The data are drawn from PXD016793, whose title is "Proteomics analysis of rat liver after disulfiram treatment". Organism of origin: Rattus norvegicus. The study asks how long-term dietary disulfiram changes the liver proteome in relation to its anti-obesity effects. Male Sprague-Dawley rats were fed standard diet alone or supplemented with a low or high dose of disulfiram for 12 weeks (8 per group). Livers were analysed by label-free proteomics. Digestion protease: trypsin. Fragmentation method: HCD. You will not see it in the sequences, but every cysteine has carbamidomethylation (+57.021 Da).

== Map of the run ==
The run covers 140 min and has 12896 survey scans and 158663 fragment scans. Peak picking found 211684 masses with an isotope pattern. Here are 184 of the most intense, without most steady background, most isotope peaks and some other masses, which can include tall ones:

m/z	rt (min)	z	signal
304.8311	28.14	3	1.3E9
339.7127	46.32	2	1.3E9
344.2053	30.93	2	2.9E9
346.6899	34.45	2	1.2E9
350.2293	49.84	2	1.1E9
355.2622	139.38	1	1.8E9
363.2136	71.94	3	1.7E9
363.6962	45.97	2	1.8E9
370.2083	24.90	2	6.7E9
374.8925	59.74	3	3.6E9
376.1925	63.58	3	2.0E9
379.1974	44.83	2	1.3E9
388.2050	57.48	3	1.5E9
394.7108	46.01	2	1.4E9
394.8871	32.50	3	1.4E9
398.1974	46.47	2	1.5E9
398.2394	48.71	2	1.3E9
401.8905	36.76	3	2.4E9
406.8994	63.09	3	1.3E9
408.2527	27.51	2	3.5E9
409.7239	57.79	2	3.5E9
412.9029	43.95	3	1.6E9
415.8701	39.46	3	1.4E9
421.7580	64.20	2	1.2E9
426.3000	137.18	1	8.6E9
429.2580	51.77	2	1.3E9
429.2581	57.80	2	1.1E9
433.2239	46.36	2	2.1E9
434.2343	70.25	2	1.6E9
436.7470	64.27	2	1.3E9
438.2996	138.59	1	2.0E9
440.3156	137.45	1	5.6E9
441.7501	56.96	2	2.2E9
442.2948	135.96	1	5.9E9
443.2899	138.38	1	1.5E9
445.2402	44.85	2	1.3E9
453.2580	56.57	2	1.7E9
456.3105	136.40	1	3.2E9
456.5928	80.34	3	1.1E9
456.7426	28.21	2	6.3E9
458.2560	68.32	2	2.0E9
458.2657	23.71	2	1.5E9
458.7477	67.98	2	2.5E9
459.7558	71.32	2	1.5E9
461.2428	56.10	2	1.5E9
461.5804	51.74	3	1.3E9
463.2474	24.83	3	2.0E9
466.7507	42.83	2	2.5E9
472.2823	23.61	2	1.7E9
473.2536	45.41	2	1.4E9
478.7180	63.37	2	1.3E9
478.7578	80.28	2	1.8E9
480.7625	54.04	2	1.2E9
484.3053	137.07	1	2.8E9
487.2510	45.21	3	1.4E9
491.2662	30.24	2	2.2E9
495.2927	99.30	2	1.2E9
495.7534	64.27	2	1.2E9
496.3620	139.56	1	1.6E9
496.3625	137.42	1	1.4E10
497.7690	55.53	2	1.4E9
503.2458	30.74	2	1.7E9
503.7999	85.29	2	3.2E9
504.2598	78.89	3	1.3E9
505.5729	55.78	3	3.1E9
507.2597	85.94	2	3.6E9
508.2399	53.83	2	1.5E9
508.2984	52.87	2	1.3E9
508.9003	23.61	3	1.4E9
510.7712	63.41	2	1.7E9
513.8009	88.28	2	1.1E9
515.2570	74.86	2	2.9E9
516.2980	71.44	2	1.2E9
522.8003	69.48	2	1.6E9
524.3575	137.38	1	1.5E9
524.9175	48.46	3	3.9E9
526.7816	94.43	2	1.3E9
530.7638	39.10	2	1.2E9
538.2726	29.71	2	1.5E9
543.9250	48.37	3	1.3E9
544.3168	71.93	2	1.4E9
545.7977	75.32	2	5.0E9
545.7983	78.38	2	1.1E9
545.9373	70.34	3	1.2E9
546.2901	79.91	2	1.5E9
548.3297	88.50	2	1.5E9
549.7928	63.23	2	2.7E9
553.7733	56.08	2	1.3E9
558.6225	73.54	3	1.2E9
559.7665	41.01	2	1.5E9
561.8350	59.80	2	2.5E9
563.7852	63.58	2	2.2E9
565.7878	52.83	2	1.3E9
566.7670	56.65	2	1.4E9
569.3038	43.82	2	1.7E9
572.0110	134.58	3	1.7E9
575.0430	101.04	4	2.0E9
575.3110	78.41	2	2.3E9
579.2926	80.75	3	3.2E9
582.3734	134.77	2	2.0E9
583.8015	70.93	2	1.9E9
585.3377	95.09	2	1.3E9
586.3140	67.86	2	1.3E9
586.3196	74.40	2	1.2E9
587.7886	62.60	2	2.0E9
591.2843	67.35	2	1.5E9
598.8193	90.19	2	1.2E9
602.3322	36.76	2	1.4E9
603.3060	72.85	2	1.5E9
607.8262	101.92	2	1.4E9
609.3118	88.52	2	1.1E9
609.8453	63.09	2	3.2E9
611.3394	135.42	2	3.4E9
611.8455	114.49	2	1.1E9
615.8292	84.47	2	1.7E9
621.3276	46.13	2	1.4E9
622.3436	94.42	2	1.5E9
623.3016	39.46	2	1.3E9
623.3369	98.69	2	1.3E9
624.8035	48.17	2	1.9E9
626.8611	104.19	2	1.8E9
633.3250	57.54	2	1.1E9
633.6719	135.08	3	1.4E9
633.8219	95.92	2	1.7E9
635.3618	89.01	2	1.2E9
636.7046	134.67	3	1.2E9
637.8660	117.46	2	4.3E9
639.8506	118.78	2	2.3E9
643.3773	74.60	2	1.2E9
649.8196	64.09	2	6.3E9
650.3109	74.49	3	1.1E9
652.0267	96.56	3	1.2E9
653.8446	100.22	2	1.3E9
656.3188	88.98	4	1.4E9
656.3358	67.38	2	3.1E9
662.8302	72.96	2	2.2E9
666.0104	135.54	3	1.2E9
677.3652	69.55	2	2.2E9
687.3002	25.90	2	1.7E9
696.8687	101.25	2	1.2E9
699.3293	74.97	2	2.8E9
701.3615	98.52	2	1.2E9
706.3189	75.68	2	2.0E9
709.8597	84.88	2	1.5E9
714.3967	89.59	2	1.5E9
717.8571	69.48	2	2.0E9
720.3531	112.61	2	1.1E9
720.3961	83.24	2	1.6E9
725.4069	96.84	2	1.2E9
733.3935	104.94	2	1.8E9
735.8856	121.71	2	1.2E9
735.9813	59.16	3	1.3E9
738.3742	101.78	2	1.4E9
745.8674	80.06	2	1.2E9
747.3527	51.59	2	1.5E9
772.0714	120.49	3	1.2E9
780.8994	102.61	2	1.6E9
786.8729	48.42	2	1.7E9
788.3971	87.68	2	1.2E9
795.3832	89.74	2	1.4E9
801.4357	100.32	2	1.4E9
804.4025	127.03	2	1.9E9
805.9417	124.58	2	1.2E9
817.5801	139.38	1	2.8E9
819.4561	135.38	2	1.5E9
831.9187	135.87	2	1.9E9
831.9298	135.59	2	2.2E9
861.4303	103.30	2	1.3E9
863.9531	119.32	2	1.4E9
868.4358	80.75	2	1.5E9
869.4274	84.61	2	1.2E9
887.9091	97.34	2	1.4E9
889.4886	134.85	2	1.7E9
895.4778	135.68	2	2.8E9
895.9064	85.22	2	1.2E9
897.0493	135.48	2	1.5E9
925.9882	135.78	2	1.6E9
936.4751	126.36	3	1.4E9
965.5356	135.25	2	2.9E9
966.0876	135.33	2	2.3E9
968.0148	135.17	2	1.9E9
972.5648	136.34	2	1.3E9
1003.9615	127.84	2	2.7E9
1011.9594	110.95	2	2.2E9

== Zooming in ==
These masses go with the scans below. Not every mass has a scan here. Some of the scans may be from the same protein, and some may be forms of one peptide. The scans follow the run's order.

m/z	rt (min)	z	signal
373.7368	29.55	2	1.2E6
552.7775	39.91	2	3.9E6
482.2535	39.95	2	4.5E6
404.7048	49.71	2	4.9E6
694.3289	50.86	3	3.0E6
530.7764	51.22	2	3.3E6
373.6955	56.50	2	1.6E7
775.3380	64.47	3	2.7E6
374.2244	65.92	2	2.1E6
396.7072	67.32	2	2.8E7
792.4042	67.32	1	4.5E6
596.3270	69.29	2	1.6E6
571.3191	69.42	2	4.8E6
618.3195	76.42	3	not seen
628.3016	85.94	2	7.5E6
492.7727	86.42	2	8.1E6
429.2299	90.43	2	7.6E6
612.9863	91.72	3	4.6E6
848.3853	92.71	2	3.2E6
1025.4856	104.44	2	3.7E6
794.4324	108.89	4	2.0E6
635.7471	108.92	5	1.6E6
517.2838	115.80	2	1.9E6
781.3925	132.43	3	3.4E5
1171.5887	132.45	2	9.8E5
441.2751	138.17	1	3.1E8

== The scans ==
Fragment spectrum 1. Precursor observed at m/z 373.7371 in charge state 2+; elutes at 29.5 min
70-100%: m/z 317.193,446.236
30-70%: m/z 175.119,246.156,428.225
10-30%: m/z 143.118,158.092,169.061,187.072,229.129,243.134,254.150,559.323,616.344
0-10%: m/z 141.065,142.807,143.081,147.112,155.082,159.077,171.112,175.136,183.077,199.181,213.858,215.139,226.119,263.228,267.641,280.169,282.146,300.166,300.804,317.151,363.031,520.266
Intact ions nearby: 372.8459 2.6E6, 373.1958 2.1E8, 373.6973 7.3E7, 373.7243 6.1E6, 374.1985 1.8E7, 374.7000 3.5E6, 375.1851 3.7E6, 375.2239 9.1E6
Suggested sequence: unidentified

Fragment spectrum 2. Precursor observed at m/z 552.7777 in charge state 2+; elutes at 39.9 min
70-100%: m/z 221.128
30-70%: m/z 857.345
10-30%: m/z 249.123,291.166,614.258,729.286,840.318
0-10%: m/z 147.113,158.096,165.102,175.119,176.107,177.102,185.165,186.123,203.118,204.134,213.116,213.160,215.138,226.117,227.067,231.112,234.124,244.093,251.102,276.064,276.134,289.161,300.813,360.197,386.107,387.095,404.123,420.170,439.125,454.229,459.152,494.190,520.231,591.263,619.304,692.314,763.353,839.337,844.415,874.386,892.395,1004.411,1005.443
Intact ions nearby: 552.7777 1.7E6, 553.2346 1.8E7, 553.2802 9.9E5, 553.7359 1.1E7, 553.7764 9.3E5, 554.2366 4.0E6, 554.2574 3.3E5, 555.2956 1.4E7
Suggested sequence: VLEATACAGGR, 0.90
From: Polyamine oxidase (Paox, A0A8I6AEP5)
Annotation: 175.119 (y1), 185.165 (a2), 213.160 (b2), 289.161 (y3), 360.197 (y4), 520.231 (y5), 591.263 (y6), 692.314 (y7), 763.353 (y8), 874.386 (y9-H2O), 892.395 (y9)
Likely co-fragmented peptide: TFQDCYSGK/2 at m/z 553.23, with 147.113 (y1), 204.134 (y2), 249.123 (b2), 291.166 (y3), 454.229 (y4), 614.258 (y5), 729.286 (y6), 857.345 (y7), 1004.411 (y8)

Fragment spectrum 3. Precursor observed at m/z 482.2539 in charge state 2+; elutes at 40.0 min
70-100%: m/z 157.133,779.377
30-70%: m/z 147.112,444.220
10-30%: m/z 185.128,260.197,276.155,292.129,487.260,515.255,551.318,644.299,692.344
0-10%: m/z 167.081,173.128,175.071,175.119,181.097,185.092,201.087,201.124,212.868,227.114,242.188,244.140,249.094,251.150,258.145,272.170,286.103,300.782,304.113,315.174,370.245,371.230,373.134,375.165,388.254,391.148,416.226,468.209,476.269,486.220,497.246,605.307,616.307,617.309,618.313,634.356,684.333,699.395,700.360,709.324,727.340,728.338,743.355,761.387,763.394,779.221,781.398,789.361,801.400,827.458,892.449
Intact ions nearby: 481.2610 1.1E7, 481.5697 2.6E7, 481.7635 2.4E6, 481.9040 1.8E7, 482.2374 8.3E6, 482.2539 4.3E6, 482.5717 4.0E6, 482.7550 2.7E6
Suggested sequence: ALSSESIEK, 0.99
From: Protein-serine/threonine kinase (Pdk4, A0A8I6GLB7)
Annotation: 147.112 (y1), 157.133 (a2), 173.128 (int. LS-CO), 175.071 (int. SS), 185.128 (b2), 201.124 (int. LS), 258.145 (y2-H2O), 276.155 (y2), 286.103 (int. SSE-H2O), 304.113 (int. SSE), 371.230 (y3-H2O), 391.148 (int. SSES), 476.269 (y4), 605.307 (y5), 692.344 (y6), 779.377 (y7)

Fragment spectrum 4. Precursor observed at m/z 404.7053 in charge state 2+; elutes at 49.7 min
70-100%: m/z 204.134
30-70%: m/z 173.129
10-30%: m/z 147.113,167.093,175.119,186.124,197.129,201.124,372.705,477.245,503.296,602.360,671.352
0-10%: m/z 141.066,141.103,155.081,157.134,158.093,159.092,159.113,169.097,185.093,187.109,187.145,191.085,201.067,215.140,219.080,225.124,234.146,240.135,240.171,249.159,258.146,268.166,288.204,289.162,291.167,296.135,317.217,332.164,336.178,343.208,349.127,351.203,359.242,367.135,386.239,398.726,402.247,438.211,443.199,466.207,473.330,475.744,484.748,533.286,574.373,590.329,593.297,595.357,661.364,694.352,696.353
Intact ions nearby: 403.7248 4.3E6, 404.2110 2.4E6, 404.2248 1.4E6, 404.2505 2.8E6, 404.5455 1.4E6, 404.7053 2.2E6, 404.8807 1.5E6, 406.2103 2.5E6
Suggested sequence: M(+15.99)AIWGSK, 0.99
From: Glutathione S-transferase Mu 7 (Gstm7, P08009)
Annotation: 147.113 (y1), 155.081 (b2-CH4SO), 159.092 (imm. W), 191.085 (a2), 201.067 (b2-H2O), 219.080 (b2), 234.146 (y2), 268.166 (b3-CH4SO), 291.167 (y3), 332.164 (b3), 372.705 (prec-CH4SO++), 477.245 (y4), 590.329 (y5), 661.364 (y6)

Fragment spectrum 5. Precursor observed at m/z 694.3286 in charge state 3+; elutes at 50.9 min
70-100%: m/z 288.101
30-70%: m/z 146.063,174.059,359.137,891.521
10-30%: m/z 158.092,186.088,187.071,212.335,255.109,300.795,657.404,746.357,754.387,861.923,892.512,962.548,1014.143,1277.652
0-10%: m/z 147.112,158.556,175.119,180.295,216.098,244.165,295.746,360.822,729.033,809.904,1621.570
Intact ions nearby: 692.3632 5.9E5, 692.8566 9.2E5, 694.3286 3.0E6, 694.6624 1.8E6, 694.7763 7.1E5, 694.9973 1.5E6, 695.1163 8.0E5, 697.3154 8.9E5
Suggested sequence: (+42.01)-MNASQTEGEEAPHSGRPIK, 0.99
From: Ras homolog family member D (Rhod, A0A8I6GKV0)
Annotation: 146.063 (a1), 147.112 (y1), 158.092 (int. NA-CO), 174.059 (b1), 186.088 (int. NA), 187.071 (int. EG), 216.098 (int. SQ), 288.101 (b2), 359.137 (b3), 657.404 (y6), 754.387 (y14++), 809.904 (y15-NH3++), 861.923 (y16++), 891.521 (y8), 962.548 (y9), 1277.652 (y12)

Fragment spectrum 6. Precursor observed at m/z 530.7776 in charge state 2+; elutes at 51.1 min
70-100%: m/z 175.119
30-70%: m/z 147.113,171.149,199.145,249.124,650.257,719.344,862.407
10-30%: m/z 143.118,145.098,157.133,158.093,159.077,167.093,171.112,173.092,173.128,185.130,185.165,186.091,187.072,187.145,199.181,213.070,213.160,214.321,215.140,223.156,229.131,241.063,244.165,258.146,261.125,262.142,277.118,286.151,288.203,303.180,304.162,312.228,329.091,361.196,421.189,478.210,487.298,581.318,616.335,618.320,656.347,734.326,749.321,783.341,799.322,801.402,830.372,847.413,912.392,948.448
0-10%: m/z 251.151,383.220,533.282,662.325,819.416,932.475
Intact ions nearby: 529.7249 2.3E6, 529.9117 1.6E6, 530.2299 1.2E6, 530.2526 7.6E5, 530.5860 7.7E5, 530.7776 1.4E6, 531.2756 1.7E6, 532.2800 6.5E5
Suggested sequence: VVLVGDGGCGK, 0.99
From: Ras homolog family member D (Rhod, A0A8I6GKV0)
Annotation: 147.113 (y1), 171.149 (a2), 199.145 (b2), 312.228 (b3), 421.189 (y4), 478.210 (y5), 650.257 (y7), 749.321 (y8), 862.407 (y9)

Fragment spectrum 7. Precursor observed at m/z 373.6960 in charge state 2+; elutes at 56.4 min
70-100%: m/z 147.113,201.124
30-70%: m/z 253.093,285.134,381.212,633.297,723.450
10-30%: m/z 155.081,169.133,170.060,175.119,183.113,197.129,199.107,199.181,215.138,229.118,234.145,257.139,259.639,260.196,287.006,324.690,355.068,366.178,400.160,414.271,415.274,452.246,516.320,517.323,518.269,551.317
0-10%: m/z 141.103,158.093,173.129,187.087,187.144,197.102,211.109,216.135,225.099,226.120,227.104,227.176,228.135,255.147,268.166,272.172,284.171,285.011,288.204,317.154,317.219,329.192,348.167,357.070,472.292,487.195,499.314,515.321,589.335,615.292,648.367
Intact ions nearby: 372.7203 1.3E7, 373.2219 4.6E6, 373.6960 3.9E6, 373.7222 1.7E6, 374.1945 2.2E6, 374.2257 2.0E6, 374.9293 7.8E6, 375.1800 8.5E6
Suggested sequence: unidentified

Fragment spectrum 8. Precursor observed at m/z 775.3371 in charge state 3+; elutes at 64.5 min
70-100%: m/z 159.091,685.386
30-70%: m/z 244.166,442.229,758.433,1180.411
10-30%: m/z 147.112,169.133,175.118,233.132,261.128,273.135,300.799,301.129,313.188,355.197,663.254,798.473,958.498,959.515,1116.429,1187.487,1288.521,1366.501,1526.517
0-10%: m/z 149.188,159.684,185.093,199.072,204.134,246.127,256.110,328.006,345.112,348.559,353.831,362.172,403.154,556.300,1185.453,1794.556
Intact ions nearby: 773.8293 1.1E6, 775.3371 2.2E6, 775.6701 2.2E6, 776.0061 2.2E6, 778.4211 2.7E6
Suggested sequence: HYQM(+15.99)SSEADDWCIPSKEPK, 0.90
From: Protein-serine/threonine kinase (Pdk4, A0A8I6GLB7)
Annotation: 147.112 (y1), 159.091 (imm. W), 185.093 (int. PS), 244.166 (y2), 273.135 (a2), 301.129 (b2), 313.188 (int. PSK), 355.197 (y3-H2O), 442.229 (int. PSKE), 663.254 (b5), 685.386 (y6), 798.473 (y7), 958.498 (y8), 1180.411 (b10), 1366.501 (b11), 1526.517 (b12)

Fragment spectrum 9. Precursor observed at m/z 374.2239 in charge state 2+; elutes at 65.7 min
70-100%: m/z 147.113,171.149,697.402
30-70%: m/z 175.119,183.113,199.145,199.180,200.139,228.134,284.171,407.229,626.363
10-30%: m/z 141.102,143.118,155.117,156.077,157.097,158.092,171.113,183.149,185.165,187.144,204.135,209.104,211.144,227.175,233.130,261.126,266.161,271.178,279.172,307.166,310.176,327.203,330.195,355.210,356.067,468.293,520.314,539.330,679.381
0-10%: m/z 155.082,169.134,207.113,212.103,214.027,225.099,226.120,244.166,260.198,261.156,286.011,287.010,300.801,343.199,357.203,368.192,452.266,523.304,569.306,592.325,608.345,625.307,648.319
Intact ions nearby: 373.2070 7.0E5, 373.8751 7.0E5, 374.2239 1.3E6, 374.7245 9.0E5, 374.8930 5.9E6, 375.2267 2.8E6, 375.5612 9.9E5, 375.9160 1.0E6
Suggested sequence: VAGLM(+15.99)LK, 0.35; else another sequence or form, 0.65
From: LisH domain-containing protein ARMC9 (Armc9, A1A5P5), if the peptide is right
Annotation: 143.118 (a2), 147.113 (y1), 171.113 (b2), 200.139 (a3), 228.134 (b3), 260.198 (y2), 407.229 (y3), 520.314 (y4)
Likely co-fragmented peptide: VVAGVASALAHK/3 at m/z 374.89, with 199.145 (b2), 284.171 (y2), 327.203 (b4), 355.210 (y3), 468.293 (y4), 539.330 (y5), 626.363 (y6), 697.402 (y7)

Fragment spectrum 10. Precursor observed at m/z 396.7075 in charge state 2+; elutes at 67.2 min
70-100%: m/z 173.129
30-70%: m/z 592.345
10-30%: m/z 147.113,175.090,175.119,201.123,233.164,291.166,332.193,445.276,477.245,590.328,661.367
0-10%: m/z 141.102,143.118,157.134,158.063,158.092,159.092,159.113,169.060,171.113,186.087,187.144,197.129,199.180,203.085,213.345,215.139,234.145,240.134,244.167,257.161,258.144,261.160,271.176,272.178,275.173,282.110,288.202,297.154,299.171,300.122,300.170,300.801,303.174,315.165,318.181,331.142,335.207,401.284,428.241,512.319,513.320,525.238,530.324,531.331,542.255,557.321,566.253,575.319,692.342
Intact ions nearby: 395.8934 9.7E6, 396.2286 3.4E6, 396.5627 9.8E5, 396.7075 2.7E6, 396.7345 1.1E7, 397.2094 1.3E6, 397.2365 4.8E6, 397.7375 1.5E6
Relative to scan 4, the neutral mass is about 16.00 Da lighter. The peaks in common include that scan's y1, y2, y3, y4, y5 and y6. Moved by the same mass: that scan's b2 to 203.085.
Suggested sequence: MAIWGSK, 0.99
From: Glutathione S-transferase Mu 7 (Gstm7, P08009)
Annotation: 147.113 (y1), 159.092 (imm. W), 175.090 (a2), 203.085 (b2), 234.145 (y2), 291.166 (y3), 331.142 (int. WGS), 477.245 (y4), 590.328 (y5), 661.367 (y6)

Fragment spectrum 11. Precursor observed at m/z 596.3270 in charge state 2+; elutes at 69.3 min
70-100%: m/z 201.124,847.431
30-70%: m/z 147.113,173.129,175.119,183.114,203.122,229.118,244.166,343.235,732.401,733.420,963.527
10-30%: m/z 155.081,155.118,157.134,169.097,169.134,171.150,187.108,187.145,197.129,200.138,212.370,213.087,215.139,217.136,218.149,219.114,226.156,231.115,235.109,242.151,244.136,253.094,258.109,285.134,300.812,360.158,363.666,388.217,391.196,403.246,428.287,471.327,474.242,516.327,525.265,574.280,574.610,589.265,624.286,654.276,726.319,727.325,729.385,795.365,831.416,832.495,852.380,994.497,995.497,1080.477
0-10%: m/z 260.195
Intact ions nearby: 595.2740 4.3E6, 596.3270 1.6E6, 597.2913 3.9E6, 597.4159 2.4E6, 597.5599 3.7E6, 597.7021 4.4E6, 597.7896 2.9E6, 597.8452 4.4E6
Suggested sequence: EVMVFDKPVK, 0.98
From: Polyamine oxidase (Paox, A0A8I6AEP5)
Annotation: 147.113 (y1), 201.124 (a2), 229.118 (b2), 343.235 (y3), 360.158 (b3), 391.196 (int. FDK), 471.327 (y4), 733.420 (y6), 831.416 (b7-H2O), 832.495 (y7), 963.527 (y8)
Likely co-fragmented peptide: RVFITDDFHDM(+15.99)M(+15.99)PK/3 at m/z 595.28, with 244.166 (y2), 403.246 (b3), 516.327 (b4), 732.401 (b6), 847.431 (b7), 994.497 (b8)

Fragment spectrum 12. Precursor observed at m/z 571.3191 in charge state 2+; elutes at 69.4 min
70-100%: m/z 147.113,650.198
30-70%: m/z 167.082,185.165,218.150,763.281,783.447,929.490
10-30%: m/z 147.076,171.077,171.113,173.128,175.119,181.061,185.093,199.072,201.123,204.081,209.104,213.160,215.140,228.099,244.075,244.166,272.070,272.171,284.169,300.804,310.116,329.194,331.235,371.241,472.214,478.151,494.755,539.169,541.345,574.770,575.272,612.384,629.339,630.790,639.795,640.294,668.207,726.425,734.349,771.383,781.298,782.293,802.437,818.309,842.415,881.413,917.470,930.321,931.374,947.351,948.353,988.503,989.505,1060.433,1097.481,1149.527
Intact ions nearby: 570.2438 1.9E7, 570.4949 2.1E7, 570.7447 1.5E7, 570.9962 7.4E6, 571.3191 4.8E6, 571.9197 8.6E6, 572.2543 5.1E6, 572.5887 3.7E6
Suggested sequence: ASSLGNAGLVPR, 0.99
From: Protein-serine/threonine kinase (Pdk4, A0A8I6GLB7)
Annotation: 175.119 (y1), 228.099 (b3-H2O), 272.171 (y2), 371.241 (y3), 541.345 (y5), 612.384 (y6), 726.425 (y7), 783.447 (y8)

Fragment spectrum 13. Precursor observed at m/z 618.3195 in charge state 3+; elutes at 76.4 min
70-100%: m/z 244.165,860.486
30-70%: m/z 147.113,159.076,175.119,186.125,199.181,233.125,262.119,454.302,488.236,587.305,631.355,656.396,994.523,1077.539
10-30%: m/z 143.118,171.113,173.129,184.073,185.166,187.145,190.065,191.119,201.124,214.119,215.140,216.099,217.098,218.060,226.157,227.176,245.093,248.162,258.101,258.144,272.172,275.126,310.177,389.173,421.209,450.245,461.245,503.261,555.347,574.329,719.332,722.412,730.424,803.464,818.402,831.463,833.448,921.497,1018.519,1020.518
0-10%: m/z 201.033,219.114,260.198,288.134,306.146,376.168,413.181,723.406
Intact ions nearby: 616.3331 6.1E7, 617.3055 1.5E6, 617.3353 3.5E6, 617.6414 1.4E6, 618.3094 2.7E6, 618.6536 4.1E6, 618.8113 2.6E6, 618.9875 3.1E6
Suggested sequence: HHNVVPTM(+15.99)AQGILEYK, 0.99
From: Protein-serine/threonine kinase (Pdk4, A0A8I6GLB7)
Annotation: 147.113 (y1), 275.126 (b2), 310.177 (y2), 389.173 (b3), 421.209 (y3-H2O), 488.236 (b4), 587.305 (b5), 722.412 (y6), 833.448 (y7-NH3), 921.497 (y8)
Likely co-fragmented peptide: SAGCGFTTPLPK/2 at m/z 618.31, with 159.076 (b2), 216.099 (b3), 244.165 (y2), 454.302 (y4), 555.347 (y5), 656.396 (y6), 803.464 (y7), 860.486 (y8), 1020.518 (y9), 1077.539 (y10)

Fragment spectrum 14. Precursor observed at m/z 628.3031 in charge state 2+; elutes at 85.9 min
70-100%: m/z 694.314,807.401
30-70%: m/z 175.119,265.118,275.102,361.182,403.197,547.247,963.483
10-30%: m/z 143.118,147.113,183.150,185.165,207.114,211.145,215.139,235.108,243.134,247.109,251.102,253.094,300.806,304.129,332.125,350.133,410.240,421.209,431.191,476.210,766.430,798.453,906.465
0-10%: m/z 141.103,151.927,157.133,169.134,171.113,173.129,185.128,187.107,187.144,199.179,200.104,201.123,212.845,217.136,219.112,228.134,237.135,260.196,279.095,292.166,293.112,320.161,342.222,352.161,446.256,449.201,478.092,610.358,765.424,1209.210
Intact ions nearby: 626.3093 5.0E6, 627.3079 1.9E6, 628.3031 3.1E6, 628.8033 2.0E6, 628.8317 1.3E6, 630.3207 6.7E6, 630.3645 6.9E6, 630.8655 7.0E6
Suggested sequence: none found

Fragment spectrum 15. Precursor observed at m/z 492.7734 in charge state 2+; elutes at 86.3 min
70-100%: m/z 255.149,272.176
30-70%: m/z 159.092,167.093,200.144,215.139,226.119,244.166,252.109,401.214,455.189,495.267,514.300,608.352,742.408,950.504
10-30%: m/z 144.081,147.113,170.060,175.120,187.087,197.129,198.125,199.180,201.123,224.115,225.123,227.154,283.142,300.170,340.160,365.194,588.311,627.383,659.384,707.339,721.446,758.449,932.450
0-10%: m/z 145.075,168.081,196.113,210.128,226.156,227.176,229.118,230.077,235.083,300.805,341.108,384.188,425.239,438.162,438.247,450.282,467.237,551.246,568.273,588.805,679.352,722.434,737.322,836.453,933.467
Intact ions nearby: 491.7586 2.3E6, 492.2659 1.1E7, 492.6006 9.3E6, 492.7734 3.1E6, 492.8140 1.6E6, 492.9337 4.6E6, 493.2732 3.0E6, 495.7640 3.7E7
Suggested sequence: EIDILPER, 0.90
From: Protein-serine/threonine kinase (Pdk4, A0A8I6GLB7)
Annotation: 175.120 (y1), 215.139 (a2), 225.123 (b2-H2O), 384.188 (y3-NH3), 401.214 (y3), 514.300 (y4), 627.383 (y5), 742.408 (y6)

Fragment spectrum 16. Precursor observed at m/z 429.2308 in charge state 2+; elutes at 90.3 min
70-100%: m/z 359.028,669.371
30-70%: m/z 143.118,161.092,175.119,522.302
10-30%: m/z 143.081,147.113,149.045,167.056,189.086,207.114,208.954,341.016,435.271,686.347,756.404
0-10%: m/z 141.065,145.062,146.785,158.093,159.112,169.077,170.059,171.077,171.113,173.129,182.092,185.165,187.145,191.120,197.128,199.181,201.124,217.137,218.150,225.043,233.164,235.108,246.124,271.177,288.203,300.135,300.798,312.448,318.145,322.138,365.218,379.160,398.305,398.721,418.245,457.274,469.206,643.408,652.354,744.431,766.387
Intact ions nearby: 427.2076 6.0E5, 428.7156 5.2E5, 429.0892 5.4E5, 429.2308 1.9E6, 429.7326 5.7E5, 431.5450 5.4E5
Suggested sequence: TSFSFLR, 0.99
From: Protein-serine/threonine kinase (Pdk4, A0A8I6GLB7)
Annotation: 158.093 (y1-NH3), 161.092 (a2), 171.077 (b2-H2O), 175.119 (y1), 189.086 (b2), 207.114 (int. SF-CO), 235.108 (int. SF), 271.177 (y2-NH3), 288.203 (y2), 318.145 (b3-H2O), 322.138 (int. SFS), 418.245 (y3-NH3), 435.271 (y3), 469.206 (int. SFSF), 522.302 (y4), 669.371 (y5), 756.404 (y6)

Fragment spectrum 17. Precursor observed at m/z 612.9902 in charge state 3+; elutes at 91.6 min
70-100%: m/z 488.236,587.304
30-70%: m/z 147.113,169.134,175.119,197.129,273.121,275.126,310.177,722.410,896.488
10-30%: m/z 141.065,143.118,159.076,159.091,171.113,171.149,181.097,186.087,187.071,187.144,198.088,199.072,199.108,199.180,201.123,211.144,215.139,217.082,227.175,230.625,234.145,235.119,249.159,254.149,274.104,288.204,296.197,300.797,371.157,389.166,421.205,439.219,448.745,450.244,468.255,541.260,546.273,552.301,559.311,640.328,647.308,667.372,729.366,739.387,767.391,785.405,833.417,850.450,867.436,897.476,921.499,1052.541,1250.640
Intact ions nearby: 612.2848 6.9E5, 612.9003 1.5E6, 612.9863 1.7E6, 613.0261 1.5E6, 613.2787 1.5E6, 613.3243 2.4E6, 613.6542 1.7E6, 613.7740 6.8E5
Against scan 13, this peptide measures about 15.99 Da lighter. Shared peaks include that scan's b2, b3, b4, b5, y1, y2, y6 and y8.
Suggested sequence: HHNVVPTMAQGILEYK, 0.90
From: Protein-serine/threonine kinase (Pdk4, A0A8I6GLB7)
Annotation: 147.113 (y1), 275.126 (b2), 296.197 (int. VVP), 310.177 (y2), 371.157 (b3-H2O), 389.166 (b3), 421.205 (y3-H2O), 439.219 (y3), 450.244 (int. HNVV), 488.236 (b4), 552.301 (y4), 559.311 (a5), 587.304 (b5), 722.410 (y6), 767.391 (b7-H2O), 785.405 (b7), 921.499 (y8), 1052.541 (y9), 1250.640 (y11)

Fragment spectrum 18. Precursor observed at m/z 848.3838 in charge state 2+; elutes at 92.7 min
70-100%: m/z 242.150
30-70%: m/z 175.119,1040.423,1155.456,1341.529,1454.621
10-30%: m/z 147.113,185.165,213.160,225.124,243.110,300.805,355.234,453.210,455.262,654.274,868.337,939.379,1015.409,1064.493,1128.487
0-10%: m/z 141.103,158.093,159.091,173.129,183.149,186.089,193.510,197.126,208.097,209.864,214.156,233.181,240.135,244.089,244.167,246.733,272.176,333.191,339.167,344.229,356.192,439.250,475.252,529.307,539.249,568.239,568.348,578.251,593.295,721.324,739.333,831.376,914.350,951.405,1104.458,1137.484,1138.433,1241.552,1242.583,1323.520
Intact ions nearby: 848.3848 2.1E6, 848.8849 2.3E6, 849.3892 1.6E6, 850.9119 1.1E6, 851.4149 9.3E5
Suggested sequence: LQIWDTAGQDDYDR, 0.99
From: Ras homolog family member D (Rhod, A0A8I6GKV0)
Annotation: 158.093 (y1-NH3), 159.091 (imm. W), 175.119 (y1), 186.089 (int. GQ), 214.156 (a2), 225.124 (b2-NH3), 242.150 (b2), 355.234 (b3), 453.210 (y3), 568.239 (y4), 868.337 (y7), 939.379 (y8), 1040.423 (y9), 1138.433 (y10-NH3), 1155.456 (y10), 1323.520 (y11-H2O), 1341.529 (y11), 1454.621 (y12)

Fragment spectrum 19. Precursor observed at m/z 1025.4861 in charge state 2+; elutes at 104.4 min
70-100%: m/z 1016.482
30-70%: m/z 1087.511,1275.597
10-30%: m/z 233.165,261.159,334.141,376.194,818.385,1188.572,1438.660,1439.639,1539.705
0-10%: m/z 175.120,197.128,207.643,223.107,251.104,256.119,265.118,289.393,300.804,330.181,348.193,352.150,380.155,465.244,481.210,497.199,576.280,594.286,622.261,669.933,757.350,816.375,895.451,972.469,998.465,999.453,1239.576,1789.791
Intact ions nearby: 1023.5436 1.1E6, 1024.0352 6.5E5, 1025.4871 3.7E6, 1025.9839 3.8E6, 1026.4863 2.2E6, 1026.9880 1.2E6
Suggested sequence: LFSYTYSTAPTPVMDNSR, 0.99
From: Protein-serine/threonine kinase (Pdk4, A0A8I6GLB7)
Annotation: 175.120 (y1), 197.128 (int. PV), 223.107 (int. SY-CO), 233.165 (a2), 251.104 (int. SY), 261.159 (b2), 265.118 (int. YT), 330.181 (b3-H2O), 334.141 (int. SYT-H2O), 348.193 (b3), 352.150 (int. SYT), 376.194 (y3), 594.286 (b5-H2O), 622.261 (y5), 757.350 (b6-H2O), 818.385 (y7), 998.465 (y9-H2O), 999.453 (y9-NH3), 1016.482 (y9), 1087.511 (y10), 1188.572 (y11), 1275.597 (y12), 1438.660 (y13), 1539.705 (y14), 1789.791 (y16)

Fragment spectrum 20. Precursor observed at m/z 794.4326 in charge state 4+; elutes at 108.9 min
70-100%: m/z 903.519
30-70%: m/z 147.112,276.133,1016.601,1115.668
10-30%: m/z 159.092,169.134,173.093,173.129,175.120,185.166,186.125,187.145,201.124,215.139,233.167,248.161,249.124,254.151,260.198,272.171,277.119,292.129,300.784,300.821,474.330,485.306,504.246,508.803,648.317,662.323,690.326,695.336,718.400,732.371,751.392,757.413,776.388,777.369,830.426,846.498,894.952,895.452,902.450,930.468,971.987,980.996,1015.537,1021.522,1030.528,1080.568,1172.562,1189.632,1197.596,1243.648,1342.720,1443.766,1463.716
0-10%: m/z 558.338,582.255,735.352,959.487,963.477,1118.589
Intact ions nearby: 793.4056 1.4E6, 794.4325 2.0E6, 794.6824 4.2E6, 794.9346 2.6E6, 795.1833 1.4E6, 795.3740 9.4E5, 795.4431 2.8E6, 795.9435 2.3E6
Suggested sequence: ATVEHQENRPSLTPVEATVVLGKEDLTIK, 0.99
From: Protein-serine/threonine kinase (Pdk4, A0A8I6GLB7)
Annotation: 147.112 (y1), 173.093 (b2), 173.129 (int. TV-CO), 186.125 (int. GK), 187.145 (int. LT-CO), 201.124 (int. TV), 215.139 (int. LT), 254.151 (b3-H2O), 260.198 (y2), 474.330 (y4), 508.803 (y9++), 558.338 (y10++), 648.317 (b6-H2O), 718.400 (y6), 732.371 (b13++), 830.426 (b15++), 846.498 (y7), 894.952 (b16++), 895.452 (b16++ isotope), 903.519 (y8), 930.468 (b17++), 971.987 (b18-H2O++), 980.996 (b18++), 1016.601 (y9), 1021.522 (b19-H2O++), 1030.528 (b19++), 1115.668 (y10), 1443.766 (y26-NH3++), 1463.716 (b13)

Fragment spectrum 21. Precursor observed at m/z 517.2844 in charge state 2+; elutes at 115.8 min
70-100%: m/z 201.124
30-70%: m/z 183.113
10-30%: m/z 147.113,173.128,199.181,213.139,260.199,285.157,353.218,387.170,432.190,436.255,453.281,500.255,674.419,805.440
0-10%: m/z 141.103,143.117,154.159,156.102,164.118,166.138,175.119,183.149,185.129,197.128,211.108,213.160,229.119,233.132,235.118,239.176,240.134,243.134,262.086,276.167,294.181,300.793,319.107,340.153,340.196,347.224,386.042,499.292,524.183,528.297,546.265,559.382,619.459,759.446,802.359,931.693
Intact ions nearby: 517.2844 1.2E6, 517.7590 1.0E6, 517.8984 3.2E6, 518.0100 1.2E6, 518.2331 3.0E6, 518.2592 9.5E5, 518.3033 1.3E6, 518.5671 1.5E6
Suggested sequence: DIMDSLVLK, 0.98
From: Leucine rich repeat containing 47 (Lrrc47, F1LT49)
Annotation: 147.113 (y1), 201.124 (a2), 211.108 (b2-H2O), 229.119 (b2), 260.199 (y2), 559.382 (y5), 674.419 (y6), 805.440 (y7)

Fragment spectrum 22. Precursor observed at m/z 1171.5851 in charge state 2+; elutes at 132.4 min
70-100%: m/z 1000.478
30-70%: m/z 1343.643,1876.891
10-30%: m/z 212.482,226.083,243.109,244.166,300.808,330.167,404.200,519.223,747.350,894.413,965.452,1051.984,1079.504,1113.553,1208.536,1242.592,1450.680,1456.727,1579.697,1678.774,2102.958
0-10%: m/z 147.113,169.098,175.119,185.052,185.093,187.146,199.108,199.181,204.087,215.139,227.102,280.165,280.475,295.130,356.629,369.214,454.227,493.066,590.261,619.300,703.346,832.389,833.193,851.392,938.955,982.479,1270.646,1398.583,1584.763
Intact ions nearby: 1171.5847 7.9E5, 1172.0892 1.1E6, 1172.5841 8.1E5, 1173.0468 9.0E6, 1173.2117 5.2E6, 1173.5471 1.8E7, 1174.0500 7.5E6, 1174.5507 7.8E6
Suggested sequence: TLDLSNNQLTEIPAELADCPK, 0.99
From: Leucine rich repeat containing 47 (Lrrc47, F1LT49)
Annotation: 147.113 (y1), 169.098 (int. PA), 187.146 (a2), 215.139 (b2), 243.109 (int. NQ), 244.166 (y2), 330.167 (b3), 404.200 (y3), 519.223 (y4), 590.261 (y5), 703.346 (y6), 832.389 (y7), 982.479 (b9-NH3), 1000.478 (y9), 1113.553 (y10), 1242.592 (y11), 1343.643 (y12), 1456.727 (y13)

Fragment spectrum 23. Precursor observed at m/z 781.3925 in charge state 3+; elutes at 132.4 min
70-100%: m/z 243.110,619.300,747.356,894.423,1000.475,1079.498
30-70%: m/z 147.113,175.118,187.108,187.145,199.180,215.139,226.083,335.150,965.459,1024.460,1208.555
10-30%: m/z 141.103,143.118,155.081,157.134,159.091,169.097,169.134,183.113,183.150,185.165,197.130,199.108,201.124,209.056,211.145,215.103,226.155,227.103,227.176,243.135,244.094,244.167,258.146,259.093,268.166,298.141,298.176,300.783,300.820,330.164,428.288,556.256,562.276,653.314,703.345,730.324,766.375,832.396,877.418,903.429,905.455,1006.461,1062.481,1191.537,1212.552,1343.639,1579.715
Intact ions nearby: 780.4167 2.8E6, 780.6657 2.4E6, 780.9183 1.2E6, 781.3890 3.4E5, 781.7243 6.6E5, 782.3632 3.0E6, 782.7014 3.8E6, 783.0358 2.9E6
Same neutral mass as scan 22, at another charge and at about the same time. Shared peaks include scan 22's b2, b3, y1, y2, y6, y7, y9 and y12.
Suggested sequence: TLDLSNNQLTEIPAELADCPK, 0.90
From: Leucine rich repeat containing 47 (Lrrc47, F1LT49)
Annotation: 147.113 (y1), 187.145 (a2), 197.130 (b2-H2O), 215.139 (b2), 226.155 (y2-H2O), 244.167 (y2), 330.164 (b3), 703.345 (y6), 832.396 (y7), 903.429 (y8), 1000.475 (y9), 1212.552 (b11-NH3), 1343.639 (y12)
Likely co-fragmented peptide: NQPEPTVEEIENAFQGNLCR/3 at m/z 782.37, with 175.118 (y1), 243.110 (b2), 335.150 (y2), 562.276 (y4), 619.300 (y5), 747.356 (y6), 766.375 (b7), 894.423 (y7), 965.459 (y8), 1024.460 (b9), 1208.555 (y10), 1579.715 (y13)

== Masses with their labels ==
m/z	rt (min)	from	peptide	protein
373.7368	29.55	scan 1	unknown	-
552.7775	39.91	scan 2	VLEATACAGGR	Paox
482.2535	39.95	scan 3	ALSSESIEK	Pdk4
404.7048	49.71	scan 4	M(+15.99)AIWGSK	Gstm7
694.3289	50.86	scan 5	(+42.01)-MNASQTEGEEAPHSGRPIK	Rhod
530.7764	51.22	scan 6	VVLVGDGGCGK	Rhod
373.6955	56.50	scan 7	unknown	-
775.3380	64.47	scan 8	HYQM(+15.99)SSEADDWCIPSKEPK	Pdk4
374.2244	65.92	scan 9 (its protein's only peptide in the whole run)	VAGLM(+15.99)LK (only a guess)	Armc9, if the peptide is right (rests on one peptide)
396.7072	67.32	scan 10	MAIWGSK	Gstm7
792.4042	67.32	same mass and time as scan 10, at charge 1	MAIWGSK	Gstm7
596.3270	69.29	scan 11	EVMVFDKPVK	Paox
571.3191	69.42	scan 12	ASSLGNAGLVPR	Pdk4
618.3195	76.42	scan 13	HHNVVPTM(+15.99)AQGILEYK	Pdk4
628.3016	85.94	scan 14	unknown	-
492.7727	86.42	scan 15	EIDILPER	Pdk4
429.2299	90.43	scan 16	TSFSFLR	Pdk4
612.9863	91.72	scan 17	HHNVVPTMAQGILEYK	Pdk4
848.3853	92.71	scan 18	LQIWDTAGQDDYDR	Rhod
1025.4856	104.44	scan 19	LFSYTYSTAPTPVMDNSR	Pdk4
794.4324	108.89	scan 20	ATVEHQENRPSLTPVEATVVLGKEDLTIK	Pdk4
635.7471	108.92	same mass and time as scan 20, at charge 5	ATVEHQENRPSLTPVEATVVLGKEDLTIK	Pdk4
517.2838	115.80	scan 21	DIMDSLVLK	Lrrc47
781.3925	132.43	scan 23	TLDLSNNQLTEIPAELADCPK	Lrrc47
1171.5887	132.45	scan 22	TLDLSNNQLTEIPAELADCPK	Lrrc47
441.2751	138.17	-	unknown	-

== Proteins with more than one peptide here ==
- Scans 2 and 11: 2 peptides of Polyamine oxidase (Paox, A0A8I6AEP5). These scans cover residues 96-106 and 292-301 of its 564 residues.
- Scans 3, 8, 12, 13, 15, 16, 17, 19 and 20: 8 peptides of Protein-serine/threonine kinase (Pdk4, A0A8I6GLB7). These scans cover residues 11-22, 52-58, 71-78, 127-142, 262-290, 309-326, 369-377 and 388-406 of its 415 residues.
- Scans 5, 6 and 18: 3 peptides of Ras homolog family member D (Rhod, A0A8I6GKV0). These scans cover residues 1-30 and 67-80 of its 251 residues.
- Scans 21, 22 and 23: 2 peptides of Leucine rich repeat containing 47 (Lrrc47, F1LT49). These scans cover residues 228-248 and 513-521 of its 601 residues.